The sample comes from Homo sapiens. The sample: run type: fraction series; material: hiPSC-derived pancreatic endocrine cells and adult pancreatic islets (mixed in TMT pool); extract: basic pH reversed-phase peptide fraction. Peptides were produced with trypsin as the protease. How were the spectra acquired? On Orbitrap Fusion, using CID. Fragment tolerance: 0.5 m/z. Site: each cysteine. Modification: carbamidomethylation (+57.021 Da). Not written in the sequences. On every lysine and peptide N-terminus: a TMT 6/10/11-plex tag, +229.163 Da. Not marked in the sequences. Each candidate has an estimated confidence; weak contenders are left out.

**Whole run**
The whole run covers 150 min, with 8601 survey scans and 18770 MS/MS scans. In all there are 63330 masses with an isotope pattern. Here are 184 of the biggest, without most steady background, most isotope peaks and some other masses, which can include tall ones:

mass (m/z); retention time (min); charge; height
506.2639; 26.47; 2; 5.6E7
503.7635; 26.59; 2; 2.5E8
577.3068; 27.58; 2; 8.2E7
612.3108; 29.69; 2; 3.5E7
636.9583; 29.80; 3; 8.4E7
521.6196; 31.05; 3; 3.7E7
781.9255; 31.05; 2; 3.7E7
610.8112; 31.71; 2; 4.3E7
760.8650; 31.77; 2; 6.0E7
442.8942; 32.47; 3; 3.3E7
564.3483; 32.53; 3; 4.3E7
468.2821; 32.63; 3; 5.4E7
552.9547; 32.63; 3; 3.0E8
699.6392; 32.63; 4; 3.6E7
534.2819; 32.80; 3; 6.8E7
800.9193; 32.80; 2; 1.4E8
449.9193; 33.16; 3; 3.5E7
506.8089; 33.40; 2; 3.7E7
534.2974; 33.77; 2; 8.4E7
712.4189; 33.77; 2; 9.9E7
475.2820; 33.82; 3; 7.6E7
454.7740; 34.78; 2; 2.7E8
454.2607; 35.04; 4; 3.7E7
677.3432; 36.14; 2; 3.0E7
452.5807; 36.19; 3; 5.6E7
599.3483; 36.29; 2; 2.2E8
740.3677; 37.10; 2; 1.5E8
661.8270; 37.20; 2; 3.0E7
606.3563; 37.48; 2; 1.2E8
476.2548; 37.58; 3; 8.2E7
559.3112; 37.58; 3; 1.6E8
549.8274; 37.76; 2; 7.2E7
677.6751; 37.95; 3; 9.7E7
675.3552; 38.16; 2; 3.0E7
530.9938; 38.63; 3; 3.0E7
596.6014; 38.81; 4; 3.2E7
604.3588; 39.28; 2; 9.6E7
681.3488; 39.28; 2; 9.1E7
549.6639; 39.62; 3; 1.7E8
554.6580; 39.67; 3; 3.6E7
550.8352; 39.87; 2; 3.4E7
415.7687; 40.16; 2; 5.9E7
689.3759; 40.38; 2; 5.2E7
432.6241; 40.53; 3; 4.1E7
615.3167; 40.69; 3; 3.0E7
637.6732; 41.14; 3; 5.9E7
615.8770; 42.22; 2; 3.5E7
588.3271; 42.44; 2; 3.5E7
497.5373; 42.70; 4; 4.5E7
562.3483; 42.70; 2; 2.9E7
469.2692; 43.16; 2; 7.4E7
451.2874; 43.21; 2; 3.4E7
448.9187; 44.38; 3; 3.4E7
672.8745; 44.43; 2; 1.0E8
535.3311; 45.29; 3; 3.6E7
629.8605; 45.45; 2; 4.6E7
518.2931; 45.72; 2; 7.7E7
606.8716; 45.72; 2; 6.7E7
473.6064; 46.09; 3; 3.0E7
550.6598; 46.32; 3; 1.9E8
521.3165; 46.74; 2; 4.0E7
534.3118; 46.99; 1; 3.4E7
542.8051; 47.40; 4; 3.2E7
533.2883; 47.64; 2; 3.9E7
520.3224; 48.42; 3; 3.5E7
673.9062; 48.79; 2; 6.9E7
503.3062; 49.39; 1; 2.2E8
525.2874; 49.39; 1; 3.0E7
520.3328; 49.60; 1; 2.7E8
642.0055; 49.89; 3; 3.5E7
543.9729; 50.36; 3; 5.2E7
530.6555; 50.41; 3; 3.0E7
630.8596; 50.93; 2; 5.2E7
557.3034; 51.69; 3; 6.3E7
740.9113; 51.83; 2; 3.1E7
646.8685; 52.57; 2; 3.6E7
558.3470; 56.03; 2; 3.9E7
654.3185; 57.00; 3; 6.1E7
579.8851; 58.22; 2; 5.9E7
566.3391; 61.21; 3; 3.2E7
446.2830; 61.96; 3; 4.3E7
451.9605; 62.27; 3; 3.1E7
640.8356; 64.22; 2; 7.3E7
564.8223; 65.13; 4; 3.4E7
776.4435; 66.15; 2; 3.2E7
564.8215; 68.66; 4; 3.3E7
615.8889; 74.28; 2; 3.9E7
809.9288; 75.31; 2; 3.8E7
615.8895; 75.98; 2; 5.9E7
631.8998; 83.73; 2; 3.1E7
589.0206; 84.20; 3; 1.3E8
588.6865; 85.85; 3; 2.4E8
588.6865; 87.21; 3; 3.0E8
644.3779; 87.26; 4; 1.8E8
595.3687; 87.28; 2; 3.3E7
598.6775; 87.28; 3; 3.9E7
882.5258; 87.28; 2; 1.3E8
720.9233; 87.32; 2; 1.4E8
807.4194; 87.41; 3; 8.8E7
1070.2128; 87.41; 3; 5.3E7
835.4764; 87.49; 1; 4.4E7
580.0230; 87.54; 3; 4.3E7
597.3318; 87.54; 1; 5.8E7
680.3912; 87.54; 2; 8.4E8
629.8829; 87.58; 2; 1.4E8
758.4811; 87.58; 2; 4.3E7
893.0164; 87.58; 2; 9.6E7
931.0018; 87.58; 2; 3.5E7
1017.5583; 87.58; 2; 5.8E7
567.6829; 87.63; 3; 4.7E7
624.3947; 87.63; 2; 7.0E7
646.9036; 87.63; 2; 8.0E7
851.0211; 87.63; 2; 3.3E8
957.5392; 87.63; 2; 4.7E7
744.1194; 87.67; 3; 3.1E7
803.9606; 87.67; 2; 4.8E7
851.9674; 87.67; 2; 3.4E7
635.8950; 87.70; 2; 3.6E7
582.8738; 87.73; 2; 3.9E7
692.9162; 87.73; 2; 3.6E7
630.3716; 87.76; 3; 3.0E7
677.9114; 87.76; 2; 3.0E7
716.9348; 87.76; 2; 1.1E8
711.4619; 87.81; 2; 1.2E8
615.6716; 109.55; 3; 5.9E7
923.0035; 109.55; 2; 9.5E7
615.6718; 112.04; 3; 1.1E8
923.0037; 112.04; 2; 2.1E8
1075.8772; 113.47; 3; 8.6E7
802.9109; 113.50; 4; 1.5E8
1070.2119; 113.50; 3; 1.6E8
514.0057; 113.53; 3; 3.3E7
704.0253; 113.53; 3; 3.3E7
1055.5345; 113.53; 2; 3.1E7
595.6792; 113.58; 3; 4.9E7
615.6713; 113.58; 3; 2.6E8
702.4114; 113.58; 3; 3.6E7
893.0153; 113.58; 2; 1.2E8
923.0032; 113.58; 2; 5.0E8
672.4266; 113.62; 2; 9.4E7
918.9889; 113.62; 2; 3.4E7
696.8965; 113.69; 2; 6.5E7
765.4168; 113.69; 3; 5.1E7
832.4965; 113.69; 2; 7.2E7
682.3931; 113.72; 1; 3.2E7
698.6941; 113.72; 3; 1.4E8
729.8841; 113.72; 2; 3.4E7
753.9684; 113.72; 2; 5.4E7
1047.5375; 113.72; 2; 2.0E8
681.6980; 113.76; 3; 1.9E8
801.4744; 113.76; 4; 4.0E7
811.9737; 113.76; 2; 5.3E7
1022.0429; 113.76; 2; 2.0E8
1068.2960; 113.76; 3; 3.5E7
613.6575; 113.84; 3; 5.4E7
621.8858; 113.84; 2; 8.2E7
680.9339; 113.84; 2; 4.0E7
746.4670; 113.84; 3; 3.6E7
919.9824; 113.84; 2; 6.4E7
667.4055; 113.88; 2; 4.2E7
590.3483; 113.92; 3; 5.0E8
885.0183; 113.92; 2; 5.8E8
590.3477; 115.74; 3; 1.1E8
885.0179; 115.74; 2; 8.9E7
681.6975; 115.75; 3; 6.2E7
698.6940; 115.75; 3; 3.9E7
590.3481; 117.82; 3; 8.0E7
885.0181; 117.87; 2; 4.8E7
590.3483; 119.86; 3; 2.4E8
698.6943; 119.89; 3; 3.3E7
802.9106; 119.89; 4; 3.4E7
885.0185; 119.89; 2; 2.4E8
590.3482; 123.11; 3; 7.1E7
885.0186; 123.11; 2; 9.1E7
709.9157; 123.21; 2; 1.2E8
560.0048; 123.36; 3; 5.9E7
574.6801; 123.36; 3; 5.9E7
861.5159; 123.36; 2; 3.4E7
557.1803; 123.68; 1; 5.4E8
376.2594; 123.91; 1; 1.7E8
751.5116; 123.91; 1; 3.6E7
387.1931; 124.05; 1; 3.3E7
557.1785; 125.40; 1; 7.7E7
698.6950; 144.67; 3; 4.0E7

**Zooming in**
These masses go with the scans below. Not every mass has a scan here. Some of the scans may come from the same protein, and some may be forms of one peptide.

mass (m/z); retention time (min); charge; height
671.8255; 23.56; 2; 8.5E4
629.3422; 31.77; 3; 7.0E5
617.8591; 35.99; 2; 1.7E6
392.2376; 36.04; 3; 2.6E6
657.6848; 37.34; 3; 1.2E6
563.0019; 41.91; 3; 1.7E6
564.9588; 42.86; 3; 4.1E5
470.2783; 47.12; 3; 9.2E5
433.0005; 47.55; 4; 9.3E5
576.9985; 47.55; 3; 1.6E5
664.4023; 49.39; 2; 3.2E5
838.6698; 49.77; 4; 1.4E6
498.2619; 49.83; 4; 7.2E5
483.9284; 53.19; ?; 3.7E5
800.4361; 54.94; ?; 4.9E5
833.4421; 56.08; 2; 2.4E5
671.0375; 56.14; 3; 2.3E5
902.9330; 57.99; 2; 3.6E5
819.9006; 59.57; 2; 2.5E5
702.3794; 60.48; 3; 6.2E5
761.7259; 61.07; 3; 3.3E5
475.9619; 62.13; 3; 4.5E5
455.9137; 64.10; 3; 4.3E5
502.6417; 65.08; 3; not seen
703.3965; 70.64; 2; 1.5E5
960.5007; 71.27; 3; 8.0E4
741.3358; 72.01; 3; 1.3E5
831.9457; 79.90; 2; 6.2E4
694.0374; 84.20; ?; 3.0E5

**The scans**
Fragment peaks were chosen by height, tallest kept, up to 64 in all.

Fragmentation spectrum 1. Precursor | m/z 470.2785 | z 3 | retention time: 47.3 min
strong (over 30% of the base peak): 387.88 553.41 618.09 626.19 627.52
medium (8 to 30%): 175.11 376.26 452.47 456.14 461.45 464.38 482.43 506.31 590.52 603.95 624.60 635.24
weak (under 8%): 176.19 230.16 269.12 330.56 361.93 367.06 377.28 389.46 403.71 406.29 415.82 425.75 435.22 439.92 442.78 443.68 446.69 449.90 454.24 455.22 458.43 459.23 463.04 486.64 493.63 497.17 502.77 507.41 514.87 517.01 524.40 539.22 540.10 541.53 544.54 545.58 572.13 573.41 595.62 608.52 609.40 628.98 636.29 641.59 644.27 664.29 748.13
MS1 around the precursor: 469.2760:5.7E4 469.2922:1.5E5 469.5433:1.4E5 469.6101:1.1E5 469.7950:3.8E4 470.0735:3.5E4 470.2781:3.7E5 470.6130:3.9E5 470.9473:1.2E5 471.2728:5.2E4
Proposed sequence: FEEIKER
ID confidence: firm, 98%
Matched peaks:
175.11 y1
387.88 y4^2
452.47 y5^2
464.38 prec-18^3
506.31 b2
507.41 b2 M+1
517.01 y6^2
553.41 b5^2
618.09 b6^2
635.24 b3
636.29 b3 M+1

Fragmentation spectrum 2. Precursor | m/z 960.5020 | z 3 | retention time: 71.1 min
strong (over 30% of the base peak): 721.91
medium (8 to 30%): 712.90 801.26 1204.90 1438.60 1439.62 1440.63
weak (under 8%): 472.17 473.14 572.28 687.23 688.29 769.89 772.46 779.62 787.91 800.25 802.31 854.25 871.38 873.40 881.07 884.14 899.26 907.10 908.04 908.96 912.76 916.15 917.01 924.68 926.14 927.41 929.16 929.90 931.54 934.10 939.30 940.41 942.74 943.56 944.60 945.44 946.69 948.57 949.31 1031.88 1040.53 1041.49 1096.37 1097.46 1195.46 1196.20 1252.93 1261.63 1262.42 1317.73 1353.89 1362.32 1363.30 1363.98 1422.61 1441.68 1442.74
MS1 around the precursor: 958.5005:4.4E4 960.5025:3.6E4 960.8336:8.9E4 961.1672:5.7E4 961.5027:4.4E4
Proposed sequence: QNSQLPAQVQN(deam)GPSQEELEIQRR
ID confidence: tentative, 45%
Alternatives: anything else (tentative, 55%)
Matched peaks:
472.17 b2
572.28 y4
687.23 b4
800.25 b5
1040.53 y18^2
1204.90 y21^2
1261.63 y22^2
1438.60 b11

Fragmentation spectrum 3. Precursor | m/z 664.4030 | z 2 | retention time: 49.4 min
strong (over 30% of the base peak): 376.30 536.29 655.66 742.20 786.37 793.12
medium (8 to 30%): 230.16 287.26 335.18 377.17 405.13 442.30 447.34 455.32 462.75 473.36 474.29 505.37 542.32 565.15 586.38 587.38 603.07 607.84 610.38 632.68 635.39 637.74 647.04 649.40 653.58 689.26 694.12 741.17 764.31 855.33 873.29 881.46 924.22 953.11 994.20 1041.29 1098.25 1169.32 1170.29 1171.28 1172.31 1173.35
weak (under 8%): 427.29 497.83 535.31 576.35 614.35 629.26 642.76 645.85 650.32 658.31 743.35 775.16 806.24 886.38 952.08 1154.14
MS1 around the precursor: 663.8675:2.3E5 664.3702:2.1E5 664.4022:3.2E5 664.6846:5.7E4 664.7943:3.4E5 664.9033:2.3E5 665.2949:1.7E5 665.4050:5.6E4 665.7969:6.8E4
Proposed sequence: GPASPLEAK
ID confidence: firm, 99%
Matched peaks:
287.26 b1
376.30 y1
377.17 y1 M+1
427.29 a3
447.34 y2
455.32 b3
542.32 b4
576.35 y3
655.66 prec-18^2
786.37 y5
881.46 b7

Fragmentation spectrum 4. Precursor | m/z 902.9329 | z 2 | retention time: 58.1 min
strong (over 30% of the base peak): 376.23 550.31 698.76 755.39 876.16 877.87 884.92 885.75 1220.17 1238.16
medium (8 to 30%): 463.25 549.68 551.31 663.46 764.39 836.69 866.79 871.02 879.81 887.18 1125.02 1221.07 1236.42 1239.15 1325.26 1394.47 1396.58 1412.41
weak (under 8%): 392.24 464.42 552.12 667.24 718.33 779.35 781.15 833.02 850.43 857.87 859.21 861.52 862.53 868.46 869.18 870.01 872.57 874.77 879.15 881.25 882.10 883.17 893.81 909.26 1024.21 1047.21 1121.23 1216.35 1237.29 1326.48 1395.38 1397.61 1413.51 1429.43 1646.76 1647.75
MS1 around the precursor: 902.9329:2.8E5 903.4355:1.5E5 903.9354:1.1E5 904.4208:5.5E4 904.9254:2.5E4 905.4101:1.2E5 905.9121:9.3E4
Proposed sequence: no confident match

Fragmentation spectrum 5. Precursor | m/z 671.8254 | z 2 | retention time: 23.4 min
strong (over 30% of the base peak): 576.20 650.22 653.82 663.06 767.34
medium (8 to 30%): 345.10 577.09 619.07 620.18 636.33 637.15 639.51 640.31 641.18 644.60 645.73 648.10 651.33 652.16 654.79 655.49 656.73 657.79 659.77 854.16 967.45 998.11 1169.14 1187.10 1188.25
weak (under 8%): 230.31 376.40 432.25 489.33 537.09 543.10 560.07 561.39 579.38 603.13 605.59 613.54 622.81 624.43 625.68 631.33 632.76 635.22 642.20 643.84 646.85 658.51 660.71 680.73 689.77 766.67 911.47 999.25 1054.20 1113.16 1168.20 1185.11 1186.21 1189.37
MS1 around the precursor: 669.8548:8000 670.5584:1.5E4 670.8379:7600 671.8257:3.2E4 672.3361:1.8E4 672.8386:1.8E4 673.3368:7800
Proposed sequence: DSGYDSLSNR
ID confidence: firm, 99%
Matched peaks:
345.10 b1
432.25 b2
576.20 y5
577.09 y5 M+1
652.16 b4
663.06 prec-18^2
767.34 b5
854.16 b6 or y7
911.47 y8
967.45 b7
998.11 y9
999.25 y9 M+1
1054.20 b8

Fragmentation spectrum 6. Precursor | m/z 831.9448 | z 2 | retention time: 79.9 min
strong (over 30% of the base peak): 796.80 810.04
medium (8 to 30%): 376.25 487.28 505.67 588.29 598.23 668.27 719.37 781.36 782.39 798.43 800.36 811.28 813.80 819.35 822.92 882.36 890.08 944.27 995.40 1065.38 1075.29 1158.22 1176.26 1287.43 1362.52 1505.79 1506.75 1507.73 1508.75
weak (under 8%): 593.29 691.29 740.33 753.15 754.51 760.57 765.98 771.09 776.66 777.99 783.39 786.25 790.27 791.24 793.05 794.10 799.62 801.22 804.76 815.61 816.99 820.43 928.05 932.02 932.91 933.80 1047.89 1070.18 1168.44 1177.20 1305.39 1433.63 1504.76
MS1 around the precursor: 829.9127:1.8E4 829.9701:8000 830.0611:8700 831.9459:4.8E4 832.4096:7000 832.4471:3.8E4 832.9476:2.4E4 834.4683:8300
Proposed sequence: AGETMYLYEK
ID confidence: firm, 99%
Matched peaks:
376.25 y1
487.28 b3 or y2-18
588.29 b4
668.27 y3
691.29 a5
719.37 b5
781.36 y4
822.92 prec-18^2
882.36 b6
944.27 y5
995.40 b7
1075.29 y6
1287.43 b9
1305.39 y8
1362.52 y9

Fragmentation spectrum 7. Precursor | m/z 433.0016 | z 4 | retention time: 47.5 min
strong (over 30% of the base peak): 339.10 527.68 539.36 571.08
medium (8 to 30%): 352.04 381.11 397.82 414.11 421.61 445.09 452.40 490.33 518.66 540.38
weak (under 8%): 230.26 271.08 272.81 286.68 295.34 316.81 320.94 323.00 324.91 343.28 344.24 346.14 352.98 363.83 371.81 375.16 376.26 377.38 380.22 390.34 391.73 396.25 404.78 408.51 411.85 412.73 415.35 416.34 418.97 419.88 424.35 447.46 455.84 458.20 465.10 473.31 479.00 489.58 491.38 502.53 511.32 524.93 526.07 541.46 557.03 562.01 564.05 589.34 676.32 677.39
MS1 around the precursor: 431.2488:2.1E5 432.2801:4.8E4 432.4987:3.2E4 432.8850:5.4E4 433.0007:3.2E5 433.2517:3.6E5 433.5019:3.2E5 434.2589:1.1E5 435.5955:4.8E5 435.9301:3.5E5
Proposed sequence: IPVHPN(deam)DHVNK
ID confidence: good, 95%
Matched peaks:
339.10 b4^2
343.28 b1
352.04 y7^3
376.26 y1
377.38 y1 M+1
381.11 b8^3
397.82 y8^3
414.11 b9^3
421.61 y5^2
445.09 b6^2
473.31 y2-17
490.33 y2
491.38 y2 M+1
518.66 y7-18^2 or y7-17^2
527.68 y7^2
539.36 b3
540.38 b3 M+1
571.08 b8^2
589.34 y3
676.32 b4
677.39 b4 M+1

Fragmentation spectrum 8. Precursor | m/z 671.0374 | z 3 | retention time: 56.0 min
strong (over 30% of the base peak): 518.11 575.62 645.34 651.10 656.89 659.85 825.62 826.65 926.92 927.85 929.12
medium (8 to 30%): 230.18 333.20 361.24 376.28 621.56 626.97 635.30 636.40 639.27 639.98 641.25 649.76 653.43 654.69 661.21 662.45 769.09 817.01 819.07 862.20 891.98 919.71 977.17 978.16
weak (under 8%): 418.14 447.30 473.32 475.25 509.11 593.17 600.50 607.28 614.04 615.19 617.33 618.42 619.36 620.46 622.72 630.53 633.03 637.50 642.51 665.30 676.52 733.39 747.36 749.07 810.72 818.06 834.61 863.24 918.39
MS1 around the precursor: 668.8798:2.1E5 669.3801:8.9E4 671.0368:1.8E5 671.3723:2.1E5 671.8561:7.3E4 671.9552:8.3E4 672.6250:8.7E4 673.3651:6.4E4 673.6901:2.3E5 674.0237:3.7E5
Proposed sequence: MPSDSDDSLTKK
ID confidence: firm, 99%
Matched peaks:
333.20 a1
361.24 b1
376.28 y1
575.62 y6^2
639.98 b10^2
676.52 y8^2
733.39 y2
747.36 b5
817.01 y11-18^2
825.62 y11^2
834.61 y3
862.20 b6
863.24 b6 M+1
977.17 b7
978.16 b7 M+1

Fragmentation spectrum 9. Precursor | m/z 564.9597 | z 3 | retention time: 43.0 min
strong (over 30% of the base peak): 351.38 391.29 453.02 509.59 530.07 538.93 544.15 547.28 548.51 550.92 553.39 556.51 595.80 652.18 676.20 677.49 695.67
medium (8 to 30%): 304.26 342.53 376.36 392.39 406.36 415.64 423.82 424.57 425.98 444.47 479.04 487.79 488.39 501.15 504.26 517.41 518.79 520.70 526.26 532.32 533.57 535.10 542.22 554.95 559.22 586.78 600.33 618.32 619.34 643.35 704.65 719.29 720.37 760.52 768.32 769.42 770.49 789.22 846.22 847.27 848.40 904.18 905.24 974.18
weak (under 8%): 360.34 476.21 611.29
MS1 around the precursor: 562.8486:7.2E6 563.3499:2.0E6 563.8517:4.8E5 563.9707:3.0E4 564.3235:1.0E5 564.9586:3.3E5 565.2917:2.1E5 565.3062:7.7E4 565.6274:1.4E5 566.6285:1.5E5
Proposed sequence: GETTTQGLDGLSER
ID confidence: firm, 99%
Matched peaks:
360.34 b5^2
391.29 y3
392.39 y3 M+1
423.82 y8^2
453.02 b7^2
487.79 y9^2
504.26 y4
509.59 b8^2
618.32 b4
619.34 b4 M+1
652.18 b11^2
676.20 y6
695.67 b12^2
719.29 b5
720.37 b5 M+1
789.22 y7
846.22 y8
847.27 b6
848.40 b6 M+1
974.18 y9

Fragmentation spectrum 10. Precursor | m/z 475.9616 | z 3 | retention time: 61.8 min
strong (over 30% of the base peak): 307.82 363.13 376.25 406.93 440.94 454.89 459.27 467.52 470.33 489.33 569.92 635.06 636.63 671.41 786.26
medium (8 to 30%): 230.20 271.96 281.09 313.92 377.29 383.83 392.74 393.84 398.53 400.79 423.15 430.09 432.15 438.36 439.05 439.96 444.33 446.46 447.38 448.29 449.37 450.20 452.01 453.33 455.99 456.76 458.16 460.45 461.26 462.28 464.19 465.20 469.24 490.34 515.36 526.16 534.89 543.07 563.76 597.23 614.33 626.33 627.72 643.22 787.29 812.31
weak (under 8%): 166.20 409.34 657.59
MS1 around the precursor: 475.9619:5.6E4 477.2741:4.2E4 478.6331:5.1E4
Proposed sequence: IRDWHLK
ID confidence: good, 90%
Matched peaks:
307.82 b3^2
376.25 y1
400.79 b4^2
406.93 y4^2
464.19 y5^2
469.24 b5^2
470.33 prec-18^3
489.33 y2
490.34 y2 M+1
614.33 b3
626.33 y3

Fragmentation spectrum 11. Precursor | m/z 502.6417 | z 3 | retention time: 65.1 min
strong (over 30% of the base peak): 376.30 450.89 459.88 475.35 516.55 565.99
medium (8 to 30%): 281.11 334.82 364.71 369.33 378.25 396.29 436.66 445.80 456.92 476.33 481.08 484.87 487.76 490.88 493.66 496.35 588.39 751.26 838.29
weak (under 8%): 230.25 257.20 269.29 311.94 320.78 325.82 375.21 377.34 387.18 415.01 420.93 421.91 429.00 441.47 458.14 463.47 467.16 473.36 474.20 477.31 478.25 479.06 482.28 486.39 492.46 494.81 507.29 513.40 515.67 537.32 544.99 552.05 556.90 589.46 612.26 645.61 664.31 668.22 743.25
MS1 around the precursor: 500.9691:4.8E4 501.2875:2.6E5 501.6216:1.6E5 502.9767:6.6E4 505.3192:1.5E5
Proposed sequence: SHTLSYLVK
ID confidence: firm, 99%
Matched peaks:
334.82 b4^2
369.33 b5-18^2
376.30 y1 or y4^2
378.25 b5^2
450.89 b6-18^2
459.88 b6^2
475.35 y2
516.55 b7^2
565.99 b8^2
588.39 y3
589.46 y3 M+1
668.22 b4
751.26 y4
838.29 y5

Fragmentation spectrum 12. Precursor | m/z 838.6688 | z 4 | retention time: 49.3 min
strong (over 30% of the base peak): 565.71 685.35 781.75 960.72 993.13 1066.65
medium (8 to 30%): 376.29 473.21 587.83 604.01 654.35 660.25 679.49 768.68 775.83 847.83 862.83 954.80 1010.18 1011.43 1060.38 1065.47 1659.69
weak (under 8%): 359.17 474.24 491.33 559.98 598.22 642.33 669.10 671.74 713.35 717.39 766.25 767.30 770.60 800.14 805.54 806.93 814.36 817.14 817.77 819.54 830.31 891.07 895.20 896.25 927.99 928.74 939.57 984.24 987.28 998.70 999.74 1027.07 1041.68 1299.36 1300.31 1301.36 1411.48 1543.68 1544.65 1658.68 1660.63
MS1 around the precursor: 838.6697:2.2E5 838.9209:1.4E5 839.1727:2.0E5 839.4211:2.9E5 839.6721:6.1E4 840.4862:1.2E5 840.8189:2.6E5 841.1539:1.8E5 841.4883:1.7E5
Proposed sequence: ENPPVEDSSDEDDKRNQGNLYDK
ID confidence: firm, 99%
Matched peaks:
359.17 b1
376.29 y1
473.21 b2
491.33 y2
604.01 y11^3
654.35 y3
685.35 y13^3
767.30 y4
781.75 y16^3
847.83 y10^2
862.83 y18^3 or b19^3
960.72 y21^3
993.13 b22^3
1027.07 y13^2
1066.65 y7
1543.68 b12
1544.65 b12 M+1
1658.68 b13

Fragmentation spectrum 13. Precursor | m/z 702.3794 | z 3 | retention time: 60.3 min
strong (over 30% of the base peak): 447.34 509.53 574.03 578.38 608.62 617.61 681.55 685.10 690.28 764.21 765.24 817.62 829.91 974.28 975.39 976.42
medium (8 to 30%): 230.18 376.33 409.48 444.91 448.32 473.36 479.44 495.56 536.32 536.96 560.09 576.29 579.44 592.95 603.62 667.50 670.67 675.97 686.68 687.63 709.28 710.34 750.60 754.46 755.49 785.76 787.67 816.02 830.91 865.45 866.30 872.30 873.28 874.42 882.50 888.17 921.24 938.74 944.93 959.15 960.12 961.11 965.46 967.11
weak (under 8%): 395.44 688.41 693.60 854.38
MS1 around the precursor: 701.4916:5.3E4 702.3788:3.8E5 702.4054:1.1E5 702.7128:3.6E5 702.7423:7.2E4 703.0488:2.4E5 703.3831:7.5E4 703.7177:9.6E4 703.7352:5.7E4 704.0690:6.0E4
Proposed sequence: TKEAEESYMMAK
ID confidence: firm, 99%
Matched peaks:
376.33 y1
409.48 b3^2
444.91 b4^2
447.34 y2
448.32 y2 M+1
509.53 b5^2
574.03 b6^2
578.38 y3
579.44 y3 M+1
617.61 b7^2
709.28 y10^2 or y4
764.21 b9^2
817.62 b3
829.91 b10^2
854.38 y5-18
865.45 b11^2
888.17 y11^2

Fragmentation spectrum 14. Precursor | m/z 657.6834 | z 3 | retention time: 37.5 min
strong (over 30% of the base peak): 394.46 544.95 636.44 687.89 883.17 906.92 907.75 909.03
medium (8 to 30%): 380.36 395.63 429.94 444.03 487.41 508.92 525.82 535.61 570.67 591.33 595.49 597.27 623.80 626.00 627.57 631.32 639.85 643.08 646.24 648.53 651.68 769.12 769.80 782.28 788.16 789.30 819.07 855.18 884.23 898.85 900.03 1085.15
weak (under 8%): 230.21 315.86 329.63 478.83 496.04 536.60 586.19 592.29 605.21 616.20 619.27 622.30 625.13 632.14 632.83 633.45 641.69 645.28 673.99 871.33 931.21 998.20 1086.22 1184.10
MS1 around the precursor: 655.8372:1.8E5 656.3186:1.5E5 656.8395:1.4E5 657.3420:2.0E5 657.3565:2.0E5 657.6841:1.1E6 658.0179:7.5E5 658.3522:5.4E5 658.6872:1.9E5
Proposed sequence: KAEVSDTGQYVCR
ID confidence: firm, 99%
Matched peaks:
394.46 b3^2
444.03 b4^2
487.41 b5^2
544.95 b6^2
595.49 b7^2
597.27 y4
623.80 b8^2
648.53 y11-18^2
651.68 prec-18^3
687.89 b9^2
769.80 b10^2
782.28 y6
819.07 b11^2
883.17 y7
884.23 y7 M+1
898.85 b12^2

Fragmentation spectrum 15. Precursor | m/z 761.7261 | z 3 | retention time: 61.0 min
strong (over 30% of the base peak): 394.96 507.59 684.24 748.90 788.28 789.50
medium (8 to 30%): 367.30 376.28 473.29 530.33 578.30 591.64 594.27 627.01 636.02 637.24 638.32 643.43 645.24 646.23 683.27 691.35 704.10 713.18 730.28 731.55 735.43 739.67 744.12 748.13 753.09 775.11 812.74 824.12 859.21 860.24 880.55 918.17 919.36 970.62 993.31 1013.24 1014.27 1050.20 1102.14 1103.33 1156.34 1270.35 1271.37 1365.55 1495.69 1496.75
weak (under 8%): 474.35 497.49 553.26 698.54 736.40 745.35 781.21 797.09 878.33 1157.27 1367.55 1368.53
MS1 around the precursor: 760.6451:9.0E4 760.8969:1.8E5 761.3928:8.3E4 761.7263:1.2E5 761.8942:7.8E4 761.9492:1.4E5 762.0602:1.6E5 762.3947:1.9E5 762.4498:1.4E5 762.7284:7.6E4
Proposed sequence: DYEPPSPSPAPGAPPPPPQR
ID confidence: firm, 99%
Matched peaks:
394.96 y7^2
507.59 y10^2
591.64 y12^2
594.27 y5
636.02 b10^2
637.24 b3
638.32 b3 M+1
683.27 y14^2
684.24 b11^2
691.35 y6
713.18 b12^2
748.13 b13^2
775.11 y16^2
788.28 y7
797.09 b14^2
824.12 y17^2
859.21 y8
860.24 y8 M+1
918.17 b6
919.36 b6 M+1
1013.24 y10
1014.27 y10 M+1
1102.14 b8
1270.35 b10
1271.37 b10 M+1
1365.55 y14
1367.55 b11
1495.69 b13

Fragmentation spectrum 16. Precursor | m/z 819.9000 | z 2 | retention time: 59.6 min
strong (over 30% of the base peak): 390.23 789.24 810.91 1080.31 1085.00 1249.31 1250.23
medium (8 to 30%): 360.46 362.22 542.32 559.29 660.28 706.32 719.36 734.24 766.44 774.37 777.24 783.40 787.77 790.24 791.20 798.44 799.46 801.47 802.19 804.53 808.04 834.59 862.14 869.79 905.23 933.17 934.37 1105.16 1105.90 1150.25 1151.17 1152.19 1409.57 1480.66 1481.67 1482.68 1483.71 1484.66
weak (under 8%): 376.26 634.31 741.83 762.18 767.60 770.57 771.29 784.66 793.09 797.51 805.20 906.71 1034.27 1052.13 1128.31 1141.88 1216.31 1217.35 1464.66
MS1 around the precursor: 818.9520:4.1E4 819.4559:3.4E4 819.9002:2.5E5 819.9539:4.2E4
Proposed sequence: CPSCGAAFPSSLR
ID confidence: firm, 99%
Matched peaks:
362.22 a1
390.23 b1
559.29 y5
706.32 y6
734.24 b4
777.24 y7
810.91 prec-18^2
862.14 b6
905.23 y9
933.17 b7
934.37 b7 M+1
1080.31 b8
1249.31 y12
1250.23 y12 M+1
1464.66 b12

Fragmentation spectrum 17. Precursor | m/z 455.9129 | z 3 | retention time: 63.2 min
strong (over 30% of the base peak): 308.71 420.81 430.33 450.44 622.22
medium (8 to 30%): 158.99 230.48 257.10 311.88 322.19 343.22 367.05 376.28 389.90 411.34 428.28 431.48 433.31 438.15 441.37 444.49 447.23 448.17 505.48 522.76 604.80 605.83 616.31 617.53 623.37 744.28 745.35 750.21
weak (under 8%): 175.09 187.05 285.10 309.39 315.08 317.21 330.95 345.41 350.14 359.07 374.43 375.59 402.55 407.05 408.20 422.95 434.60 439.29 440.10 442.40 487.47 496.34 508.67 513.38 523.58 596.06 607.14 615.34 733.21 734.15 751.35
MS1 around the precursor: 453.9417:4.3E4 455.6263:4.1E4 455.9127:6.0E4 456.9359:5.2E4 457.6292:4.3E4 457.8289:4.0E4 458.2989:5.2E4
Proposed sequence: TVWQYHFR
ID confidence: good, 85%
Alternatives: anything else (speculative, 15%)
Matched peaks:
158.99 W immonium
175.09 y1
308.71 b3^2
311.88 y4^2
322.19 y2
375.59 y5^2
430.33 b2
431.48 b2 M+1
522.76 b6^2
616.31 b3
622.22 y4
744.28 b4
745.35 b4 M+1
750.21 y5
751.35 y5 M+1

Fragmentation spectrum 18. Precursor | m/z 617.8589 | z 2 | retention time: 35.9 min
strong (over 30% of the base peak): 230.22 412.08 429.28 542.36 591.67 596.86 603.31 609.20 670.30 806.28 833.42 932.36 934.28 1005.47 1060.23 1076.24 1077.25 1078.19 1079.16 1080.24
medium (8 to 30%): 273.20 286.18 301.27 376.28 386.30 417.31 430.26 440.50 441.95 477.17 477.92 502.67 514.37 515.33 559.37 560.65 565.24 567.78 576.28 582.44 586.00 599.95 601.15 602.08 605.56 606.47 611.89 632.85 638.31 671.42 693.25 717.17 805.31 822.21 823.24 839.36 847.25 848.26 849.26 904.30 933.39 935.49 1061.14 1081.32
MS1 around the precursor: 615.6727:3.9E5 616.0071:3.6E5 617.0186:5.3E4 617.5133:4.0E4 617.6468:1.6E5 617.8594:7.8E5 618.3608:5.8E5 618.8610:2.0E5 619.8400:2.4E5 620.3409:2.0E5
Proposed sequence: AQLQYVQR
ID confidence: firm, 99%
Matched peaks:
273.20 a1
301.27 b1
412.08 b2-17
429.28 b2
430.26 b2 M+1
514.37 a3
542.36 b3
565.24 y4
609.20 prec-18^2
670.30 b4
671.42 b4 M+1
693.25 y5
806.28 y6
833.42 b5
932.36 b6
933.39 b6 M+1
934.28 y7

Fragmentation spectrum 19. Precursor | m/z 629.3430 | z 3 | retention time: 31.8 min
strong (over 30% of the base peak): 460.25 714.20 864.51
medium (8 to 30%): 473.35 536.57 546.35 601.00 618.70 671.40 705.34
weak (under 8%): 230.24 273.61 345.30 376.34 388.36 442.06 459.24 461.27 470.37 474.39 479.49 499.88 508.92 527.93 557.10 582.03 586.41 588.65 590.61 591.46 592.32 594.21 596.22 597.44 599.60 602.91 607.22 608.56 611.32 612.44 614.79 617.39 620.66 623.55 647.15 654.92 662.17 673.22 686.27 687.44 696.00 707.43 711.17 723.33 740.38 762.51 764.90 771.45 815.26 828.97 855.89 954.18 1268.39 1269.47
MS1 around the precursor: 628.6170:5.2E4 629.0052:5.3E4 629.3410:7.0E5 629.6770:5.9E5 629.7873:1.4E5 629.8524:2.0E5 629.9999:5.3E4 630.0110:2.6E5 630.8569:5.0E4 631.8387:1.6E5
Proposed sequence: DDPEENSLQRPK
ID confidence: good, 90%
Matched peaks:
345.30 b1
376.34 y1
460.25 b2
461.27 b2 M+1
473.35 y2
474.39 y2 M+1
479.49 y6^2
499.88 b7-18^2
536.57 y7^2
601.00 y8^2
612.44 y3-17
686.27 b4
687.44 b4 M+1
705.34 y10-18^2 or y10-17^2
707.43 b10^2
714.20 y10^2
771.45 y11^2
815.26 b5

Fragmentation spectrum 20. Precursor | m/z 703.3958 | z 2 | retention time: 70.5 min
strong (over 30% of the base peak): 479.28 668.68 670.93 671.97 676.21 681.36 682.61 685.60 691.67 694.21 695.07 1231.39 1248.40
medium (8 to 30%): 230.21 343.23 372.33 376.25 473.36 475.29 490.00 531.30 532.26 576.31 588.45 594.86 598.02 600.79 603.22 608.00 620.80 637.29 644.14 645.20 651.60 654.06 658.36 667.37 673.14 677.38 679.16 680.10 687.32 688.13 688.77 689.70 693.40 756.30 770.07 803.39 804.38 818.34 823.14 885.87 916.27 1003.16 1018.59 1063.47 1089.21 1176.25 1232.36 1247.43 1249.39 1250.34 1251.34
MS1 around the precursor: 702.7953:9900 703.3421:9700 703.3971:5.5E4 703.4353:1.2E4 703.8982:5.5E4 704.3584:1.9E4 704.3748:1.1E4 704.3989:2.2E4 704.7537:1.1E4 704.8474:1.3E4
Proposed sequence: SASITNLSLDR
ID confidence: firm, 99%
Matched peaks:
475.29 b3
490.00 y4
588.45 b4
603.22 y5
694.21 prec-18^2
803.39 b6
804.38 b6 M+1
818.34 y7
916.27 b7
1018.59 y9
1231.39 b10
1232.36 b10 M+1

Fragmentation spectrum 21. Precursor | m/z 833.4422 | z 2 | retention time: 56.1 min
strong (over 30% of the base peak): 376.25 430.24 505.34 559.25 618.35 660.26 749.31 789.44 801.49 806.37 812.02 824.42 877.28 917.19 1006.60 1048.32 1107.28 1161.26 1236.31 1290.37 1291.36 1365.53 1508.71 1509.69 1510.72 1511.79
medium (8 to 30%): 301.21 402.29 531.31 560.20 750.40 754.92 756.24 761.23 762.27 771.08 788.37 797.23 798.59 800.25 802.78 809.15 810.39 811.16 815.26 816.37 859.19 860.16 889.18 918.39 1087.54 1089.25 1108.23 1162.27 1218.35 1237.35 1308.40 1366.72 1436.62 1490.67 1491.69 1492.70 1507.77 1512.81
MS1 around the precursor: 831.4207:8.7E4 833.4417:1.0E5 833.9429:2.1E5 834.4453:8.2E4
Proposed sequence: AEETEQMIEK
ID confidence: firm, 99%
Matched peaks:
301.21 b1
376.25 y1
402.29 a2
430.24 b2
505.34 y2
531.31 a3
559.25 b3
560.20 b3 M+1
618.35 y3
660.26 b4
749.31 y4
750.40 y4 M+1
761.23 a5
789.44 b5
824.42 prec-18^2
877.28 y5
917.19 b6
918.39 b6 M+1
1006.60 y6
1048.32 b7
1107.28 y7
1108.23 y7 M+1
1161.26 b8
1162.27 b8 M+1
1236.31 y8
1237.35 y8 M+1
1290.37 b9
1291.36 b9 M+1
1365.53 y9
1366.72 y9 M+1

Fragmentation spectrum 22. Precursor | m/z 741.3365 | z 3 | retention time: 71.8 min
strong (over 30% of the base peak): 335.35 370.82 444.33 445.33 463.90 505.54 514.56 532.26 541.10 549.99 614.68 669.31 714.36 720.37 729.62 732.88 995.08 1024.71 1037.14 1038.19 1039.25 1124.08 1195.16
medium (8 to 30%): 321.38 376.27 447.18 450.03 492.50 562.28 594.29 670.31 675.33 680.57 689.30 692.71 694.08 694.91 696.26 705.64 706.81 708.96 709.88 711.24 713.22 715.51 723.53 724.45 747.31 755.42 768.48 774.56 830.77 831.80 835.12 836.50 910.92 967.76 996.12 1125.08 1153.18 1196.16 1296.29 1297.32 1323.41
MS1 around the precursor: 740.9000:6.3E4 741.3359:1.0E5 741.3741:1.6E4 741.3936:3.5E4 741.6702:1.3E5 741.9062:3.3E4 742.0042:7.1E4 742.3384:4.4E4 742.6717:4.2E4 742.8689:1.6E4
Proposed sequence: CAAHAWTAECCLCNLR
ID confidence: firm, 99%
Matched peaks:
370.82 b5^2
532.26 b3
549.99 b8^2
562.28 y8^2 or y4
614.68 b9^2
669.31 b4
670.31 b4 M+1
675.33 y5
694.08 b10^2
774.56 b11^2
830.77 b12^2
835.12 y6
910.92 b13^2
967.76 b14^2
995.08 y7
996.12 y7 M+1
1024.71 b15^2
1124.08 y8
1125.08 y8 M+1
1195.16 y9
1196.16 y9 M+1
1296.29 y10
1297.32 y10 M+1

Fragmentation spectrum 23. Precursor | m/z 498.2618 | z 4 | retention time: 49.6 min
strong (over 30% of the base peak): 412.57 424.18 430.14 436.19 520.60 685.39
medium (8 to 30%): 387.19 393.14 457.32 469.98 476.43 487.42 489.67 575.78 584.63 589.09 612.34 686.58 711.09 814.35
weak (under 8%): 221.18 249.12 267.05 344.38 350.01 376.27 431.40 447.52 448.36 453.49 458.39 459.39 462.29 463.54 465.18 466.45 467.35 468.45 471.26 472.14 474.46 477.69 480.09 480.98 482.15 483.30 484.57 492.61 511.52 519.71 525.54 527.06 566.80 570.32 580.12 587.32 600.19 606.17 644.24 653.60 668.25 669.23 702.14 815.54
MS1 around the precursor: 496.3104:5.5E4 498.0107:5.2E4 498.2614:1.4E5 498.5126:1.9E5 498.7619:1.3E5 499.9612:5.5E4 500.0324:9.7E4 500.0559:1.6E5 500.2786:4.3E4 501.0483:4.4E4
Proposed sequence: NLLDEHTDMCKR
ID confidence: firm, 99%
Matched peaks:
393.14 y7^3
412.57 y4^2
436.19 y8^3
457.32 b2
458.39 b2 M+1
469.98 y5^2
476.43 b6^2
520.60 y6^2
570.32 b3
575.78 b8-17^2 or b8-18^2
584.63 b8^2
589.09 y7^2
685.39 b4
686.58 b4 M+1
711.09 y9^2
814.35 b5
815.54 b5 M+1

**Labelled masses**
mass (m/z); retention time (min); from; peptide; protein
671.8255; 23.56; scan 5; DSGYDSLSNR; RIN2
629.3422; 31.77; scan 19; DDPEENSLQRPK; AFDN
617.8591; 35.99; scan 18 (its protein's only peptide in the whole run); AQLQYVQR; GMIP (rests on one peptide)
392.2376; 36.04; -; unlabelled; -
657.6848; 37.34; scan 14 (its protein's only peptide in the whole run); KAEVSDTGQYVCR; HMCN1 (rests on one peptide)
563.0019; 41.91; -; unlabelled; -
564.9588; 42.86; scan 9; GETTTQGLDGLSER; ALDOC (or a close relative)
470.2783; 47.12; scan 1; FEEIKER; CADPS (or a close relative)
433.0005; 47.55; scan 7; IPVHPN(deam)DHVNK; FH
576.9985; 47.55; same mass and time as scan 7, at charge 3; IPVHPN(deam)DHVNK; FH
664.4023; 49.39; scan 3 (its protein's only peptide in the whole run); GPASPLEAK; IFT88 (rests on one peptide)
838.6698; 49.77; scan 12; ENPPVEDSSDEDDKRNQGNLYDK; STT3B
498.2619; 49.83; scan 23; NLLDEHTDMCKR; RALGAPA1
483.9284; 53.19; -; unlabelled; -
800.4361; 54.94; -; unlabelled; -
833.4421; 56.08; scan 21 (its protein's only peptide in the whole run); AEETEQMIEK; VAT1L (rests on one peptide)
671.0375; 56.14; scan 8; MPSDSDDSLTKK; RALGAPA1 (or a close relative)
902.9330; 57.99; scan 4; unlabelled; -
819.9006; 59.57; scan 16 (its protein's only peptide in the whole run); CPSCGAAFPSSLR; ZNF574 (rests on one peptide)
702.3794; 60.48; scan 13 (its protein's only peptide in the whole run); TKEAEESYMMAK; TMTC3 (rests on one peptide)
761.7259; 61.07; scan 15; DYEPPSPSPAPGAPPPPPQR; AFDN
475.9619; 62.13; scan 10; IRDWHLK; KRT13 (or a close relative), a contaminant
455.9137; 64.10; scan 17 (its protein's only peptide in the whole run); TVWQYHFR; PTPN11 (rests on one peptide)
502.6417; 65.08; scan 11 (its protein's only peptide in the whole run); SHTLSYLVK; TTC17 (rests on one peptide)
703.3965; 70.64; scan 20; SASITNLSLDR; PIKFYVE
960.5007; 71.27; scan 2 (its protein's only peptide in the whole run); QNSQLPAQVQN(deam)GPSQEELEIQRR (only a guess); ENAH, if the peptide is right (rests on one peptide)
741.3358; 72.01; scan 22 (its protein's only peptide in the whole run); CAAHAWTAECCLCNLR; KDM4B (rests on one peptide)
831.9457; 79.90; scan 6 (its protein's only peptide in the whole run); AGETMYLYEK; ECT2 (rests on one peptide)
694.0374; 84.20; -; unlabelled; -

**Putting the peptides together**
- Scans 8 and 23: 2 peptides of Ral GTPase-activating protein subunit alpha-1 (RALGAPA1, Q6GYQ0). These scans cover residues 549-560 and 1886-1897 of its 2036 residues. 1 of the peptides could also come from a close relative.
- Scans 15 and 19: 2 peptides of Afadin (AFDN, P55196). These scans cover residues 747-758 and 1691-1710 of its 1824 residues.